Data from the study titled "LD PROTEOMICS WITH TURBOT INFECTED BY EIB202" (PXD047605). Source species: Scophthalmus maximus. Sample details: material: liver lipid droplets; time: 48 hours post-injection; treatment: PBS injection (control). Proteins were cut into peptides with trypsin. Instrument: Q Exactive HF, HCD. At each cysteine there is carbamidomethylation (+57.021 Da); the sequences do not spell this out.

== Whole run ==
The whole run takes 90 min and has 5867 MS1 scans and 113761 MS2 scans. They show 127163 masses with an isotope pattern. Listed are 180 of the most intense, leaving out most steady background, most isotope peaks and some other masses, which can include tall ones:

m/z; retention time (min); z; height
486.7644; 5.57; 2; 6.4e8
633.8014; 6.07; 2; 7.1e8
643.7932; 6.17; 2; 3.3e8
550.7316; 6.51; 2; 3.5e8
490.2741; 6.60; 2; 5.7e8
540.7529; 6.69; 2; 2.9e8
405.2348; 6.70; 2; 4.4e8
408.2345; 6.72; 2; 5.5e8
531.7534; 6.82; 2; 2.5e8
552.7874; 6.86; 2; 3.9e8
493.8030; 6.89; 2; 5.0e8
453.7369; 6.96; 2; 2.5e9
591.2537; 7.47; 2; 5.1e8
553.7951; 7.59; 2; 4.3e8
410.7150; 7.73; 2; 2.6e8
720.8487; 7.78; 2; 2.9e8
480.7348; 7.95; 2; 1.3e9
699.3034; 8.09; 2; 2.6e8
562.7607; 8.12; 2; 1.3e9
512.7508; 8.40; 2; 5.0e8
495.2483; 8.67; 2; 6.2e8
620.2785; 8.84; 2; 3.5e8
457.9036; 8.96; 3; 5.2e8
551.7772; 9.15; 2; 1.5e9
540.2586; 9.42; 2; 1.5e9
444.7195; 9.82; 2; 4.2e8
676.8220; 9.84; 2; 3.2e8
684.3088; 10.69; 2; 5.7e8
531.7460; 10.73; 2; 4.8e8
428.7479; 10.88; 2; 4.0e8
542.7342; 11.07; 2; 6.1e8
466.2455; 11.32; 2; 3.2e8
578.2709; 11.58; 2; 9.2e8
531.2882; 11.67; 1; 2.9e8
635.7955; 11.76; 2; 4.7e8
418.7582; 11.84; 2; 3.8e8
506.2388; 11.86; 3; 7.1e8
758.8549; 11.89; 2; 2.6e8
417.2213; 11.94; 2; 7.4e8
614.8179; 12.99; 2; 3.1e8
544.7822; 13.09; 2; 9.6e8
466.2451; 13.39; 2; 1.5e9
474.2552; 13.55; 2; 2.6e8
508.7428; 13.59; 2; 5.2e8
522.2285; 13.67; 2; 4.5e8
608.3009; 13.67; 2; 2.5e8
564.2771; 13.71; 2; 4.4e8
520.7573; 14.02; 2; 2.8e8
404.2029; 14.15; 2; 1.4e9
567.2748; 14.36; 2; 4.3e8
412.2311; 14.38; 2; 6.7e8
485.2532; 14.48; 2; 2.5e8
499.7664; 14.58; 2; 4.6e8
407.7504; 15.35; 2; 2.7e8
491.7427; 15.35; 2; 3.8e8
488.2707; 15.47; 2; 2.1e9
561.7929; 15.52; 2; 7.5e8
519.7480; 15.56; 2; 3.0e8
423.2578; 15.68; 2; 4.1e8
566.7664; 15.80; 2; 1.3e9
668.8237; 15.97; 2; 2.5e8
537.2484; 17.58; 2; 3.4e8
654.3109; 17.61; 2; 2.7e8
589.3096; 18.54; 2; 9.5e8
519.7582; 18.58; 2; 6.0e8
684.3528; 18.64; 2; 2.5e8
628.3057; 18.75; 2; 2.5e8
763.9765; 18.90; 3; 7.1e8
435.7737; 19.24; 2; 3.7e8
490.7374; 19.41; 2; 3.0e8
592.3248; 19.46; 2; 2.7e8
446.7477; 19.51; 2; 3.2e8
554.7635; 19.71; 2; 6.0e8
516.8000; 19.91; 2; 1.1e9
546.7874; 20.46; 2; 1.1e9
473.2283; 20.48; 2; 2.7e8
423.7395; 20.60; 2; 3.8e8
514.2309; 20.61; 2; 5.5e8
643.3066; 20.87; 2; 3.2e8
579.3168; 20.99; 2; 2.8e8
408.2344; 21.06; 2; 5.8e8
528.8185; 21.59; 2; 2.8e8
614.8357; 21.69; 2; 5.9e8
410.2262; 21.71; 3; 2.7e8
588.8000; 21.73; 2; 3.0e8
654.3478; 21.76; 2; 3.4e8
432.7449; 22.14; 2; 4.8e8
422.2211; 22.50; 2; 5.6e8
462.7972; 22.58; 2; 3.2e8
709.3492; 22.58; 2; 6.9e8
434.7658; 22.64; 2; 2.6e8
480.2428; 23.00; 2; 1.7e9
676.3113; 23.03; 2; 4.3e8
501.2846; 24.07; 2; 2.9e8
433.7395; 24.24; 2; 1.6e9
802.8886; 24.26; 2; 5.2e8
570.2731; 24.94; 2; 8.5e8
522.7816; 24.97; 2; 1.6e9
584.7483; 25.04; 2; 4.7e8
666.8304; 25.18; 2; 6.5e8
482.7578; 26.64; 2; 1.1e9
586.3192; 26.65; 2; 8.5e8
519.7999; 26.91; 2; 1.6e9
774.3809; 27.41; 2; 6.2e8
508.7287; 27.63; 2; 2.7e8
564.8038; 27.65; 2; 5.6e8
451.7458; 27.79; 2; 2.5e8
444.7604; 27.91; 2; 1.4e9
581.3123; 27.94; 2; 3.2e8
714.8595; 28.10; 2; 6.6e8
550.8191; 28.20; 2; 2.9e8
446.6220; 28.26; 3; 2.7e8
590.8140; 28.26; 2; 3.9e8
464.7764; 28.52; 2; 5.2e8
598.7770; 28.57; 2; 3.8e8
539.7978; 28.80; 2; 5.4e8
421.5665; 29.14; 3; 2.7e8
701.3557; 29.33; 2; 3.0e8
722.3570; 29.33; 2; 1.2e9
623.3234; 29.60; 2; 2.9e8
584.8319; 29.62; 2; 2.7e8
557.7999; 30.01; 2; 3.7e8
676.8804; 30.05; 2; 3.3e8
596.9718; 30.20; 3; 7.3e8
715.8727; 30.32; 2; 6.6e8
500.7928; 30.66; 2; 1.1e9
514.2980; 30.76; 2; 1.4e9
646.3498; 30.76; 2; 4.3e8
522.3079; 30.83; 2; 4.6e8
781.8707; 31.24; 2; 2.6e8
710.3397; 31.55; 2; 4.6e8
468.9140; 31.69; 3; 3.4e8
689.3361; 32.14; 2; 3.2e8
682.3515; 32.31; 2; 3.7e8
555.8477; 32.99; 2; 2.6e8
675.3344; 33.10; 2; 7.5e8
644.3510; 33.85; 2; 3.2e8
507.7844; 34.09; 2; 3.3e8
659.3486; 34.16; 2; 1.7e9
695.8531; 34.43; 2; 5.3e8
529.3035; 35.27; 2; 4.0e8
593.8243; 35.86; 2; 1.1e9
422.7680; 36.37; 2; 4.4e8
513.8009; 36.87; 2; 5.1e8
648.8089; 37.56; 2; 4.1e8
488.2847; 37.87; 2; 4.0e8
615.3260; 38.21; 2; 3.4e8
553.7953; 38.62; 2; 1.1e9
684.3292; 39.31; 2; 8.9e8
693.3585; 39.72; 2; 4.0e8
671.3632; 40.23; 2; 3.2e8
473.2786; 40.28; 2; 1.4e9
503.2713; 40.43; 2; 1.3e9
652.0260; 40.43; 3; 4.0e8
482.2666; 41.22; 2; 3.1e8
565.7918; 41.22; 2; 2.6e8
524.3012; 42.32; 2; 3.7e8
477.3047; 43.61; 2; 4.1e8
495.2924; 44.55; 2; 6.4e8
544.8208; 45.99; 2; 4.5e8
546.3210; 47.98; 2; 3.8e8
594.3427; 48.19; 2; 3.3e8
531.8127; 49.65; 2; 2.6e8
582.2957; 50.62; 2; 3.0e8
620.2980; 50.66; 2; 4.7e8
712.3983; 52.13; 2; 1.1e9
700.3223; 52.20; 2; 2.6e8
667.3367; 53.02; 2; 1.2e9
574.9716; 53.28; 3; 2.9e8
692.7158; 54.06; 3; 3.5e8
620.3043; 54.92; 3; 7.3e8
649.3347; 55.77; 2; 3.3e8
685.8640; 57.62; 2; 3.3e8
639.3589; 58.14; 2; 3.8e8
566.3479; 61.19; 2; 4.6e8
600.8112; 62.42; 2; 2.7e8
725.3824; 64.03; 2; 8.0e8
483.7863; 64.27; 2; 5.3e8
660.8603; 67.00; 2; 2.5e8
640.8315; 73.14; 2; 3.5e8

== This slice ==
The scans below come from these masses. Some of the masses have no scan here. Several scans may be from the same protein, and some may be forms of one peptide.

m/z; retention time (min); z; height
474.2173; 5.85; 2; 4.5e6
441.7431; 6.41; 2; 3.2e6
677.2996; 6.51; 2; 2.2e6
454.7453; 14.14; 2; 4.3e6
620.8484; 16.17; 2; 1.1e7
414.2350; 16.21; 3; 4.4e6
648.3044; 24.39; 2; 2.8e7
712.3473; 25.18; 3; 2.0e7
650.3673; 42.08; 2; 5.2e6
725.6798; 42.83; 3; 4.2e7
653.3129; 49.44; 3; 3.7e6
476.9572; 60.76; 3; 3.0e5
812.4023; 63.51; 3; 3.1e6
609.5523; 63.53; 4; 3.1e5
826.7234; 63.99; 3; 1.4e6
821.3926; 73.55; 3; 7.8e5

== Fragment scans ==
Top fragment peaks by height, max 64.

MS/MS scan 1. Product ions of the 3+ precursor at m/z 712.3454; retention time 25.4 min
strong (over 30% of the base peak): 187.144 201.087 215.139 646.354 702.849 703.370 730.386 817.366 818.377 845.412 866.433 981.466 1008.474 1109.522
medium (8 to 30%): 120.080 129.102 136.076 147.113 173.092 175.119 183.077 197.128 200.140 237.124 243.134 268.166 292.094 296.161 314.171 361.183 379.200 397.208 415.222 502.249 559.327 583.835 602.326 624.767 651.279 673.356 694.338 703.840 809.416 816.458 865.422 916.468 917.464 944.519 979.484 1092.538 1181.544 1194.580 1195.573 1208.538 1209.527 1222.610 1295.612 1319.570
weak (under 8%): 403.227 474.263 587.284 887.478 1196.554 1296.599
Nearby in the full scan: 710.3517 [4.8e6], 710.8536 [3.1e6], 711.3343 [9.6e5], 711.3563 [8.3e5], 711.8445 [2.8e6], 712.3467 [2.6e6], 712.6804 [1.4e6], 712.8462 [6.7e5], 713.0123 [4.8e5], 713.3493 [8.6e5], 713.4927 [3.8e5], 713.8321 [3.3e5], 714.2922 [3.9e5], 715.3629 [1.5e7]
Matched peaks:
  703.37 y6
  646.35 y5
  702.85 y14++
  816.46 y7
  175.12 y1
  944.52 y9
  624.77 b12++
  1319.57 b13
  694.34 y14-NH3++
  120.08 F immonium
  651.28 b13-H2O++
Candidate sequences: {"GFM[+15.9949]EIHSTSGQGAIGETLQR": "fairly confident"}
Protein: Lipid droplet-regulating VLDL assembly factor AUP1 (aup1, A0A8D3CZM1)
Probably co-isolated: EALTYDGAQLGER, charge 2, m/z 711.84; its peaks: b2 201.09, b3 314.17, y3 361.18, b4 415.22, y5 602.33, y7 730.39, y8 845.41, y9 1008.47, y10 1109.52, y11 1222.61

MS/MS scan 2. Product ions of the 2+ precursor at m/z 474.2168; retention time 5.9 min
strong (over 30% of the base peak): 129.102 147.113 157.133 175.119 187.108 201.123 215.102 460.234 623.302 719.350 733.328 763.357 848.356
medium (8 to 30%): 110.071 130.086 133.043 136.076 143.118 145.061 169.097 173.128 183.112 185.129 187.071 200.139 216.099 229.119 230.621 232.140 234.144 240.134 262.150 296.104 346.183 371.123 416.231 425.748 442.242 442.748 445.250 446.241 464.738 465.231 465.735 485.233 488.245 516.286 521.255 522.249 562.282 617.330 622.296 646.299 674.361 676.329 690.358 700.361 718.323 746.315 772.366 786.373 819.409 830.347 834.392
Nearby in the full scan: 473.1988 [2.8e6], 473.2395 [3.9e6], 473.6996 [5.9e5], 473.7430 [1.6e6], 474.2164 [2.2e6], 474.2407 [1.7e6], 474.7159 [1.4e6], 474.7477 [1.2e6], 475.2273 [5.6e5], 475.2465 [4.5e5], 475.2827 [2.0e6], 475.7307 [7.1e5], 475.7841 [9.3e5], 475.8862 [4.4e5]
Matched peaks:
  733.33 y7
  460.23 y4
  848.36 y8
  175.12 y1
  215.10 b2
  187.11 a2
  646.30 y6
  232.14 y2
  230.62 y4++
  830.35 y8-H2O
Candidate sequences: {"VDSGEPMGR": "confident"}
Protein: Heat shock protein 90kDa alpha (Cytosolic) class B member 1 (SMAX5B_000178, A0A2U9CXB5)

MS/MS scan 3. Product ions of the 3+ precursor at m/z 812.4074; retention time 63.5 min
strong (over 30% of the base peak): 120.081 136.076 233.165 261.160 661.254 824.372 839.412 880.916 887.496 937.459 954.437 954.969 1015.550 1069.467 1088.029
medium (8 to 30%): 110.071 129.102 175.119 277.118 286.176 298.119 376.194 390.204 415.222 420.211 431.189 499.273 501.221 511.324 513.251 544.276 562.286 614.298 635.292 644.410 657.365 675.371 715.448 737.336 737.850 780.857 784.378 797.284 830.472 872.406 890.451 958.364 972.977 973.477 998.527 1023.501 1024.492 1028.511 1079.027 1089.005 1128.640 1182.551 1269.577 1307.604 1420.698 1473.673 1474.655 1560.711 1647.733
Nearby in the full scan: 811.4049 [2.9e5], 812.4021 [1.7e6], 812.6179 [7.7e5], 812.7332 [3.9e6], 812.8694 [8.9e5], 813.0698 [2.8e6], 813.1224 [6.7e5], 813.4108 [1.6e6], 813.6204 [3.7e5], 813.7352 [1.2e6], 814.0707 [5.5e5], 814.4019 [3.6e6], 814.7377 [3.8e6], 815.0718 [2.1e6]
Matched peaks:
  839.41 y7
  120.08 F immonium
  233.17 a2
  824.37 y15++
  880.92 y16++
  261.16 b2
  937.46 y17++
  1088.03 y20++
  1069.47 y9
  954.44 y8
  780.86 y14++
  1269.58 y11
  973.48 y18++ iso1
  562.29 b5
  737.34 y13++
  1023.50 y19++
  376.19 y3
  513.25 y4
  1182.55 y10
  390.20 b3
  972.98 y18++
  420.21 y7++
  635.29 y11++
  1647.73 y15
  175.12 y1
  544.28 b5-H2O
  675.37 b6
  614.30 y5
  277.12 FE internal
  1473.67 y13
  415.22 ETAL internal
  286.18 TAL internal
  110.07 H immonium
  1560.71 y14
  657.37 b6-H2O
  1079.03 y20-H2O++
  872.41 y16-NH3++
Candidate sequences: {"LFETALLSSGFSLDDPQTHSNR": "fairly confident"}
Protein: Heat shock protein 90kDa alpha (Cytosolic) class B member 1 (SMAX5B_000178, A0A2U9CXB5)

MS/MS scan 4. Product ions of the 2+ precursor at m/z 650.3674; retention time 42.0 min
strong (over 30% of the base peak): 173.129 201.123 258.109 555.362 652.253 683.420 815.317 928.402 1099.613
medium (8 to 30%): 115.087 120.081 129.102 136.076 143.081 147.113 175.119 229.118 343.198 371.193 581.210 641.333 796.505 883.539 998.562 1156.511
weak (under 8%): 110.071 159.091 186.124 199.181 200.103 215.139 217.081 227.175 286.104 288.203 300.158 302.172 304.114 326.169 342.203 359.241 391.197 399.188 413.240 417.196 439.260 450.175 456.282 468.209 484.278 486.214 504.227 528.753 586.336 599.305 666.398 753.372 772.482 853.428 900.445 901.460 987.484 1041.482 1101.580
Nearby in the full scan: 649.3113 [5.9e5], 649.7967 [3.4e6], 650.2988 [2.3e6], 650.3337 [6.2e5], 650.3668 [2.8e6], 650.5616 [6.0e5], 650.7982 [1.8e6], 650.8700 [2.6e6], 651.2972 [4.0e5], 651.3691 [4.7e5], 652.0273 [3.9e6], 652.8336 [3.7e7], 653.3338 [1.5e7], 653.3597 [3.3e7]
Matched peaks:
  555.36 y5
  173.13 a2
  683.42 y6
  201.12 b2
  1099.61 y10
  998.56 y9
  883.54 y8
  175.12 y1
  796.51 y7
  486.21 b5-H2O
  304.11 TDS internal
  399.19 b4-H2O
  359.24 y3
  286.10 TDS-H2O internal
  666.40 y6-NH3
  504.23 b5
  302.17 b3
  288.20 y2
  599.31 b6-H2O
  417.20 b4
Candidate sequences: {"SLTDSIQPVALR": "confident"}
Protein: Lipid droplet-regulating VLDL assembly factor AUP1 (aup1, A0A8D3CZM1)

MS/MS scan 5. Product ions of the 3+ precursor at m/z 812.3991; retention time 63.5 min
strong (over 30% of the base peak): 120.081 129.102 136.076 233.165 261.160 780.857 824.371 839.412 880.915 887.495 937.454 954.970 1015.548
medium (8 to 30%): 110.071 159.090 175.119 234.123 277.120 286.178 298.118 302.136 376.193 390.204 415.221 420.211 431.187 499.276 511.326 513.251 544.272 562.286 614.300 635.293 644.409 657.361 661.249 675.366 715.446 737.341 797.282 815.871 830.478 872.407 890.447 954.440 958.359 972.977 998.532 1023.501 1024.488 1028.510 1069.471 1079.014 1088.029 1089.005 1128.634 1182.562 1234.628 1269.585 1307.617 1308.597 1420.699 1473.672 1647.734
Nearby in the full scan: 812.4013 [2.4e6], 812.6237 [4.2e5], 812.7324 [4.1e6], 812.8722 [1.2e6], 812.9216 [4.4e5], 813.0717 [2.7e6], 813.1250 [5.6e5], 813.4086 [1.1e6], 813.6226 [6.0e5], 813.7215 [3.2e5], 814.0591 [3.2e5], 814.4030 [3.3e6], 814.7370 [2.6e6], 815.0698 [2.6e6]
The same precursor as scan 3 and at about the same time. Shared peaks include that scan's y14++, y15, y15++, y16++, y17++, y18++, y19++ and y20++.
Matched peaks:
  839.41 y7
  233.17 a2
  824.37 y15++
  120.08 F immonium
  880.92 y16++
  261.16 b2
  937.45 y17++
  780.86 y14++
  1069.47 y9
  954.44 y8
  1088.03 y20++
  1023.50 y19++
  1269.59 y11
  972.98 y18++
  737.34 y13++
  562.29 b5
  376.19 y3
  390.20 b3
  635.29 y11++
  1647.73 y15
  614.30 y5
  420.21 y7++
  675.37 b6
  513.25 y4
  286.18 TAL internal
  1182.56 y10
  302.14 ETA internal
  175.12 y1
  544.27 b5-H2O
  277.12 FE internal
  1473.67 y13
  415.22 ETAL internal
  110.07 H immonium
  872.41 y16-NH3++
  657.36 b6-H2O
  1079.01 y20-H2O++
Candidate sequences: {"LFETALLSSGFSLDDPQTHSNR": "confident"}
Protein: Heat shock protein 90kDa alpha (Cytosolic) class B member 1 (SMAX5B_000178, A0A2U9CXB5)

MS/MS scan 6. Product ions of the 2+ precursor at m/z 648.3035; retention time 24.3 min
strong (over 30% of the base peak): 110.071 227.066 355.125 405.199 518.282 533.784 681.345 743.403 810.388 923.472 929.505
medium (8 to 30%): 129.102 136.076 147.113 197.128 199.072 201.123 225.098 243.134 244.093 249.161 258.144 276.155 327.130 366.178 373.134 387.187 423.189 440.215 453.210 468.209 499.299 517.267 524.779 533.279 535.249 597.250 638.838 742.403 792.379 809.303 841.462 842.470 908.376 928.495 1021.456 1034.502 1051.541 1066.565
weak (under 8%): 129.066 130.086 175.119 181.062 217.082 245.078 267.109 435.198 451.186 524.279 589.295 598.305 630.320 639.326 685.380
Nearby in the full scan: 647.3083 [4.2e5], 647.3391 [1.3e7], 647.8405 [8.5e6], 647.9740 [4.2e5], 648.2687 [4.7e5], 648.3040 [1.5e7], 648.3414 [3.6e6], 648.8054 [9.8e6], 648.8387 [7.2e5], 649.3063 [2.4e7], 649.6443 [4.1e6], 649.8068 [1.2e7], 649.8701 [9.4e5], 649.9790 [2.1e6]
Matched peaks:
  810.39 y6
  355.13 b3-H2O
  681.35 y5
  923.47 y7
  405.20 y3
  227.07 b2-H2O
  518.28 y4
  387.19 y3-H2O
  276.16 y2
  373.13 b3
  244.09 DQ internal
  792.38 y6-H2O
  468.21 b4-H2O
  517.27 y8-H2O++
  258.14 y2-H2O
  147.11 y1
  597.25 b5-H2O
  136.08 Y immonium
  243.13 LE internal
  1034.50 y8-NH3
  129.10 y1-H2O
  217.08 a2
  245.08 b2
  130.09 y1-NH3
Candidate sequences: {"EDQLEYIEEK": "confident"}
Protein: Heat shock protein 90kDa alpha (Cytosolic) class B member 1 (SMAX5B_000178, A0A2U9CXB5)

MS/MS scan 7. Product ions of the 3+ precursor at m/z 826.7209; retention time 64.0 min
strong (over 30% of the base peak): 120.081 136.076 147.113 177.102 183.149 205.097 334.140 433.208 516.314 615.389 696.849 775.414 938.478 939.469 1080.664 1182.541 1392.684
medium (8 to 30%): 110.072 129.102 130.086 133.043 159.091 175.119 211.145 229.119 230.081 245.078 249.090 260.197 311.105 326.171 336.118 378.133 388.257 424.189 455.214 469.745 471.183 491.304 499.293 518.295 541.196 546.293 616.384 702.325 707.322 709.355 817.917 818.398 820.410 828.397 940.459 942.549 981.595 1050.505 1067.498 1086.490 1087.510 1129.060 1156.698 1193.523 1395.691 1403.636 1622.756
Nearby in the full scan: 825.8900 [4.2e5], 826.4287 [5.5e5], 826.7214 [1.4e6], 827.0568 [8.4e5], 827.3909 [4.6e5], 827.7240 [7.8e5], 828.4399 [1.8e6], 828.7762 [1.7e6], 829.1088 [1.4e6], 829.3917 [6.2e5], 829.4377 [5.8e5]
Matched peaks:
  136.08 Y immonium
  775.41 y6
  1182.54 y9
  1392.68 y11
  177.10 a2
  334.14 b3
  205.10 b2
  938.48 y7
  147.11 y1
  120.08 F immonium
  183.15 PI-CO internal
  696.85 y11++
  516.31 y4
  615.39 y5
  433.21 b4
  129.10 y1-H2O
  546.29 b5
  260.20 y2
  326.17 PID internal
  130.09 y1-NH3
  1086.49 b9
  211.15 PI internal
  229.12 EV internal
  249.09 M[+15.9949]T internal
  455.21 EPID internal
  378.13 M[+15.9949]TE internal
  709.36 b6
  388.26 y3
  541.20 YM[+15.9949]TE internal
  133.04 C(cam) immonium
  245.08 DE internal
  518.30 a5
  311.11 YM[+15.9949] internal
  499.29 y4-NH3
  469.75 y7++
  424.19 LYM[+15.9949] internal
Candidate sequences: {"GFEVLYM[+15.9949]TEPIDEYCVQQLK": "confident"}
Protein: Heat shock protein 90kDa alpha (Cytosolic) class B member 1 (SMAX5B_000178, A0A2U9CXB5)

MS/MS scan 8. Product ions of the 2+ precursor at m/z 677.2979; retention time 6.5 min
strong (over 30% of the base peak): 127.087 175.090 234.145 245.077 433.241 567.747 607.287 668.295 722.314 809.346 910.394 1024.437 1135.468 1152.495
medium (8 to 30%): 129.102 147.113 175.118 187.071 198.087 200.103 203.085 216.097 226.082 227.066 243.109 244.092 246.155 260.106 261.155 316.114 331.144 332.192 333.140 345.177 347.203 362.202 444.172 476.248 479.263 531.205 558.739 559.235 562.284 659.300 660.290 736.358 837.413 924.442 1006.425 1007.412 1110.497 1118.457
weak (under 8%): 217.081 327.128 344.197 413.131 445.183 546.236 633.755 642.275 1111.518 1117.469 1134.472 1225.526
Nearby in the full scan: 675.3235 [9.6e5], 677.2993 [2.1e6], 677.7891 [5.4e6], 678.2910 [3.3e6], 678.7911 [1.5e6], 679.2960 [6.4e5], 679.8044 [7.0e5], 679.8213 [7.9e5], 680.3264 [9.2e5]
Matched peaks:
  668.30 prec-H2O++
  129.10 y1-H2O
  924.44 y8
  147.11 y1
  1110.50 y10
  261.16 y2
  226.08 b2-H2O
  479.26 y4
  332.19 y3
  216.10 a2
  837.41 y7
  244.09 b2
  227.07 b2-NH3
  736.36 y6
  1225.53 y11
  413.13 b4-NH3
Candidate sequences: {"QDGESTQEFANK": "fairly confident"}
Protein: Lipid droplet-regulating VLDL assembly factor AUP1 (aup1, A0A8D3CZM1)

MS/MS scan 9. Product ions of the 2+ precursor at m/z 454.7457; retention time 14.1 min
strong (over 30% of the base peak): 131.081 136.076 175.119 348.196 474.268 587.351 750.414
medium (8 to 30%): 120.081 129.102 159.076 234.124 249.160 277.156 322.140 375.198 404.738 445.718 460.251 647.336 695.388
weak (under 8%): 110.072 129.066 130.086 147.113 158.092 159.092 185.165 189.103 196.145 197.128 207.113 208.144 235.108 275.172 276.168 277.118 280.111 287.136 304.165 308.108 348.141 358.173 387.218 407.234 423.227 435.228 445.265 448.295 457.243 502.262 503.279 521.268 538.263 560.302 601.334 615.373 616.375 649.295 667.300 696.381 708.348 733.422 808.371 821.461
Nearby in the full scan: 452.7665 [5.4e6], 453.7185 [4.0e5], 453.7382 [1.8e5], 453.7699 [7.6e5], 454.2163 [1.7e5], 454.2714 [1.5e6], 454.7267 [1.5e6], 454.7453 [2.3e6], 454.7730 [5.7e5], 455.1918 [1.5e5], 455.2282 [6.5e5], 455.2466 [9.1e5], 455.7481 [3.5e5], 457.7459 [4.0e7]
Matched peaks:
  136.08 Y immonium
  474.27 y4
  587.35 y5
  750.41 y6
  131.08 a2
  175.12 y1
  375.20 y3
  322.14 b3
  249.16 YL-CO internal
  159.08 b2
  277.16 YL internal
  358.17 y3-NH3
  207.11 AY-CO internal
  158.09 y1-NH3
  235.11 AY internal
  435.23 b4
  304.17 y2
  457.24 y4-NH3
  287.14 y2-NH3
Candidate sequences: {"SAYLVAER": "confident"}
Protein: Heat shock protein 90kDa alpha (Cytosolic) class B member 1 (SMAX5B_000178, A0A2U9CXB5)

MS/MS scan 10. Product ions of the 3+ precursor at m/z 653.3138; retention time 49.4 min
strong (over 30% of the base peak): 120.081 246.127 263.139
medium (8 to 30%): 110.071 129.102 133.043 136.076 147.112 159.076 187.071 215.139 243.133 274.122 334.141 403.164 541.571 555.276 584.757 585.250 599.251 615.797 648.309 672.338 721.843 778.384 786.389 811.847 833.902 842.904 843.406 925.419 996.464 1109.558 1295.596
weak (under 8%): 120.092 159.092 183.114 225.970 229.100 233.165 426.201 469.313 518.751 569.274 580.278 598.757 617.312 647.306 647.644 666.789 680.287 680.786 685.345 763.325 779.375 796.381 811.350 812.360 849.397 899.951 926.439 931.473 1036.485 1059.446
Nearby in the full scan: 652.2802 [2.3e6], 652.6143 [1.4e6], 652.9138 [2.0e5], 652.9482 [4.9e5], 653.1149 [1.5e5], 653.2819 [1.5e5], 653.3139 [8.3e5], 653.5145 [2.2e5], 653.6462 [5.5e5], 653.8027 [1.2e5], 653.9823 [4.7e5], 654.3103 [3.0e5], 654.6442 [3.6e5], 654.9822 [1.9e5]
Matched peaks:
  120.08 F immonium
  246.13 a2
  721.84 y12++
  843.41 y14++ iso1
  136.08 Y immonium
  996.46 y8
  842.90 y14++
  403.16 b3
  778.38 y13++
  274.12 b2
  648.31 y11++
  187.07 GE internal
  334.14 FGE internal
  925.42 y7
  243.13 LE internal
  159.08 GE-CO internal
  215.14 LE-CO internal
  147.11 y1
  133.04 a1
  129.10 y1-H2O
  833.90 y14-H2O++
  555.28 y9++
  647.64 prec-H2O+++ iso1
  796.38 y6
  647.31 prec-H2O+++
Candidate sequences: {"CLELFGELAEDKENYK": "confident"}
Protein: Heat shock protein 90kDa alpha (Cytosolic) class B member 1 (SMAX5B_000178, A0A2U9CXB5)

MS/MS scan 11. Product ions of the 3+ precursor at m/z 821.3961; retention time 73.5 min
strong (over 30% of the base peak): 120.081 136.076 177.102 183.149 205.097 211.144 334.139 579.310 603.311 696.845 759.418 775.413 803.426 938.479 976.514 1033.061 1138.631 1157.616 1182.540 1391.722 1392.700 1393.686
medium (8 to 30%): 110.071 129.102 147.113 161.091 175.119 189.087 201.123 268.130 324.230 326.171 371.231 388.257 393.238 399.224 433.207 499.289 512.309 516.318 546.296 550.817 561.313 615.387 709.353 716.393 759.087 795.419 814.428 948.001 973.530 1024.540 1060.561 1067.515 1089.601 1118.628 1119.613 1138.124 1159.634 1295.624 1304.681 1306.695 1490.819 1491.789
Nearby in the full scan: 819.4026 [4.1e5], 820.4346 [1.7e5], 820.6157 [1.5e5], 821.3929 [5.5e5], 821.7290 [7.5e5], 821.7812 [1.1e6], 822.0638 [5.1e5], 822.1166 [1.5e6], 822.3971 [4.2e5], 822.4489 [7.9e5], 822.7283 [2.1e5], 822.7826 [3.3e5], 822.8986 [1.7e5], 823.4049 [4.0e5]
Against scan 7, this peptide measures about 15.97 Da lighter. Shared peaks include scan 7's y3, y4, y5, y6, y7, y9, y11 and y11++.
Matched peaks:
  1392.70 y11
  136.08 Y immonium
  120.08 F immonium
  696.85 y11++
  334.14 b3
  775.41 y6
  1182.54 y9
  177.10 a2
  205.10 b2
  938.48 y7
  147.11 y1
  546.30 b5
  129.10 y1-H2O
  433.21 b4
  615.39 y5
  516.32 y4
  709.35 b6
  1067.52 y8
  371.23 y3-NH3
  388.26 y3
  326.17 PID internal
  1295.62 y10
  499.29 y4-NH3
Candidate sequences: {"GFEVLYMTEPIDEYCVQQLK": "confident"}
Protein: Heat shock protein 90kDa alpha (Cytosolic) class B member 1 (SMAX5B_000178, A0A2U9CXB5)
Probably co-isolated: TSPLIGGPIHVSFPSGLSLAEVER, charge 3, m/z 821.78; its peaks: y1 175.12, b2 189.09, b4 399.22, b5 512.31, y5 603.31, y6 716.39, y7 803.43, y9 973.53, y10 1060.56, y11 1157.62, y12 1304.68, y13 1391.72

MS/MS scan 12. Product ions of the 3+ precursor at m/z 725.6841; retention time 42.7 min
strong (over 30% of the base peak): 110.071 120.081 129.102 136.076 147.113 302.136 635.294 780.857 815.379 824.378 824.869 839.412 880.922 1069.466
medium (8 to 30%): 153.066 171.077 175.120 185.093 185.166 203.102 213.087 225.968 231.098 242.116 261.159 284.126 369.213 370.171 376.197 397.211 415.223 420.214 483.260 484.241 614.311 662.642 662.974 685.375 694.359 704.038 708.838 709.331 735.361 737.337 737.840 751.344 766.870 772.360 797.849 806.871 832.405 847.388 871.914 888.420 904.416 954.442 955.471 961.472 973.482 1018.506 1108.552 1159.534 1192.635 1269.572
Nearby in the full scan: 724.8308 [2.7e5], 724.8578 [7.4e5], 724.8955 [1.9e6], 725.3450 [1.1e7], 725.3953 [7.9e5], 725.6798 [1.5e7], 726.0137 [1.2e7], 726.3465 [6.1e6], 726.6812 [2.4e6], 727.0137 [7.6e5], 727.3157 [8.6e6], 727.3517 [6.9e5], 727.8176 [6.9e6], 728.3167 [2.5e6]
Compared with scan 5, this peptide measures about 260.14 Da lighter. Shared peaks include that scan's y8, y9, y11, y11++, y13++, y14++, y15++ and y16++. Moved by the same mass: that scan's b5 to 302.14 (b3 here), b6 to 415.22 (b4 here).
Matched peaks:
  839.41 y7
  824.38 y15++
  780.86 y14++
  120.08 F immonium
  880.92 y16++
  1069.47 y9
  815.38 y15-H2O++
  302.14 b3
  635.29 y11++
  110.07 H immonium
  284.13 b3-H2O
  954.44 y8
  175.12 y1
  397.21 b4-H2O
  871.91 y16-H2O++
  231.10 b2
  708.84 y12++
  213.09 b2-H2O
  1269.57 y11
  376.20 y3
  203.10 a2
  737.84 y13++ iso1
  737.34 y13++
  415.22 b4
  420.21 y7++
  614.31 y5
Candidate sequences: {"ETALLSSGFSLDDPQTHSNR": "confident"}
Protein: Heat shock protein 90kDa alpha (Cytosolic) class B member 1 (SMAX5B_000178, A0A2U9CXB5)

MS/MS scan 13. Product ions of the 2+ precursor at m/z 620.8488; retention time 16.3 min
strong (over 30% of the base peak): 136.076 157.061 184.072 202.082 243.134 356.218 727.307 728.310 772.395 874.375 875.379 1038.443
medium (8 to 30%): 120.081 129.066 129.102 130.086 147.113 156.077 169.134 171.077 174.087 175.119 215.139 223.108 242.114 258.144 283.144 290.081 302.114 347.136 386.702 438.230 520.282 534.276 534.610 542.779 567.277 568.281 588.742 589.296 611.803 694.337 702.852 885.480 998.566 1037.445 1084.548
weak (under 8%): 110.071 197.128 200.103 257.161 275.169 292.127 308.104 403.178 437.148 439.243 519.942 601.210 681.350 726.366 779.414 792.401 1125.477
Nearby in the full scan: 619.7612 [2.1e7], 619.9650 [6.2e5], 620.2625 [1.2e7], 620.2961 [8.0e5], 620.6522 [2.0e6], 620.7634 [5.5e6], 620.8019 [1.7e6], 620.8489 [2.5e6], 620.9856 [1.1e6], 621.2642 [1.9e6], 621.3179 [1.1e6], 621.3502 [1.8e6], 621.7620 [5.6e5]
Matched peaks:
  772.40 y6
  243.13 b2
  356.22 b3
  998.57 y8
  386.70 y6++
  885.48 y7
  215.14 a2
  175.12 y1
Candidate sequences: {"IEIIPNKEER": "fairly confident"}
Protein: Heat shock protein 90kDa alpha (Cytosolic) class B member 1 (SMAX5B_000178, A0A2U9CXB5)

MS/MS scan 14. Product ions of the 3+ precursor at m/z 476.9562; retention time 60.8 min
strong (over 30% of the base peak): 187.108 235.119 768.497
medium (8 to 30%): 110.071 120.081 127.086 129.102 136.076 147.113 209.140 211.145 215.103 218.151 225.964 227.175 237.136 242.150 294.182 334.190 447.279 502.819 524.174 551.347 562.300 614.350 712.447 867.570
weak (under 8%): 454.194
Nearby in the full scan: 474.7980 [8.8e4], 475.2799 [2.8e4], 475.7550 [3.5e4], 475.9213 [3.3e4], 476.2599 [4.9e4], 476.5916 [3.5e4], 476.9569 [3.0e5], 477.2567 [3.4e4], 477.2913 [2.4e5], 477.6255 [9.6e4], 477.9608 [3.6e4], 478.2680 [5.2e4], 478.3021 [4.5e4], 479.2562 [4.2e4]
Matched peaks:
  187.11 a2
  768.50 y7
  235.12 PH internal
  551.35 y10++
  215.10 b2
  237.14 HV internal
  867.57 y8
  502.82 y9++
  562.30 b5
  227.18 II internal
  209.14 HV-CO internal
  218.15 y2
  334.19 PHV internal
  110.07 H immonium
  211.15 LP internal
  129.10 y1-H2O
  147.11 y1
Candidate sequences: {"DVLPHVPLNIIAK": "confident"}
Protein: Lipid droplet-regulating VLDL assembly factor AUP1 (aup1, A0A8D3CZM1)

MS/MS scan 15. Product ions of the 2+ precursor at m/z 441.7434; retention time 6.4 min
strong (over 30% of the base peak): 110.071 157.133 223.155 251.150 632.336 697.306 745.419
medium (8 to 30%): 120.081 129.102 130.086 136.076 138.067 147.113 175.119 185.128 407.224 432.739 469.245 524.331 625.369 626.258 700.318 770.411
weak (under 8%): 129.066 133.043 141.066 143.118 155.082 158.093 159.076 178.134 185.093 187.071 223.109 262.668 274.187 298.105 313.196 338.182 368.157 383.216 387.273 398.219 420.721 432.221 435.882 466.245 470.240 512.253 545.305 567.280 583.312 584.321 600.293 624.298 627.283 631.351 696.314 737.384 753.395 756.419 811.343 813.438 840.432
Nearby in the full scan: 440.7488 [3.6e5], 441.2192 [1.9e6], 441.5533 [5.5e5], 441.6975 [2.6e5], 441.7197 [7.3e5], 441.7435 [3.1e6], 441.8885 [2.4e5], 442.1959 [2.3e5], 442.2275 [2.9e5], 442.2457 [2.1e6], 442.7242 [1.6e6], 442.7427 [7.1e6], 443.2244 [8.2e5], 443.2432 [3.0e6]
Matched peaks:
  632.34 y5
  110.07 H immonium
  745.42 y6
  223.16 a2
  251.15 b2
  175.12 y1
  432.74 prec-H2O++
  545.31 y4
  338.18 b3
  158.09 y1-NH3
  432.22 y3
Candidate sequences: {"HLSLQER": "leaning"}
Protein: Lipid droplet-regulating VLDL assembly factor AUP1 (aup1, A0A8D3CZM1), if the peptide is right
Probably co-isolated: AGMTHIVR, charge 2, m/z 442.74; its peaks: b2 129.07, y2 274.19, y3 387.27, y4 524.33, y6 756.42, y7 813.44

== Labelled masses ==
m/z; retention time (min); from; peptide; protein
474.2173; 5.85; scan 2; VDSGEPMGR; Heat shock protein 90kDa alpha (Cytosolic) class B member 1 (A0A2U9CXB5)
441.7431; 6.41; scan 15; HLSLQER (uncertain); aup1, if the peptide is right
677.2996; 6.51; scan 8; QDGESTQEFANK; aup1
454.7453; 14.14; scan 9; SAYLVAER; Heat shock protein 90kDa alpha (Cytosolic) class B member 1 (A0A2U9CXB5)
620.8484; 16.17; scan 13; IEIIPNKEER; Heat shock protein 90kDa alpha (Cytosolic) class B member 1 (A0A2U9CXB5)
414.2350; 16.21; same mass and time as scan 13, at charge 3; IEIIPNKEER; Heat shock protein 90kDa alpha (Cytosolic) class B member 1 (A0A2U9CXB5)
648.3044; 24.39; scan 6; EDQLEYIEEK; Heat shock protein 90kDa alpha (Cytosolic) class B member 1 (A0A2U9CXB5)
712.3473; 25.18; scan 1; GFM[+15.9949]EIHSTSGQGAIGETLQR; aup1
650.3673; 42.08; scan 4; SLTDSIQPVALR; aup1
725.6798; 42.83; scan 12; ETALLSSGFSLDDPQTHSNR; Heat shock protein 90kDa alpha (Cytosolic) class B member 1 (A0A2U9CXB5)
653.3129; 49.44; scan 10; CLELFGELAEDKENYK; Heat shock protein 90kDa alpha (Cytosolic) class B member 1 (A0A2U9CXB5)
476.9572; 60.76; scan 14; DVLPHVPLNIIAK; aup1
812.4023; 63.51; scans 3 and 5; LFETALLSSGFSLDDPQTHSNR; Heat shock protein 90kDa alpha (Cytosolic) class B member 1 (A0A2U9CXB5)
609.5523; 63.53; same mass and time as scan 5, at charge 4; LFETALLSSGFSLDDPQTHSNR; Heat shock protein 90kDa alpha (Cytosolic) class B member 1 (A0A2U9CXB5)
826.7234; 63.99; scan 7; GFEVLYM[+15.9949]TEPIDEYCVQQLK; Heat shock protein 90kDa alpha (Cytosolic) class B member 1 (A0A2U9CXB5)
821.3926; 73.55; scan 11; GFEVLYMTEPIDEYCVQQLK; Heat shock protein 90kDa alpha (Cytosolic) class B member 1 (A0A2U9CXB5)

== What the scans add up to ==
- Scans 1, 4, 8 and 14: 4 peptides of Lipid droplet-regulating VLDL assembly factor AUP1 (aup1, A0A8D3CZM1). These scans cover residues 143-162, 196-207, 248-259 and 328-340 of its 419 residues. Scan 15 may belong here too.
- Scans 2, 3, 5, 6, 7, 9, 10, 11, 12 and 13: 8 peptides of Heat shock protein 90kDa alpha (Cytosolic) class B member 1 (SMAX5B_000178, A0A2U9CXB5). These scans cover residues 106-115, 168-175, 202-210, 220-229, 448-463, 543-562 and 694-715 of its 1381 residues.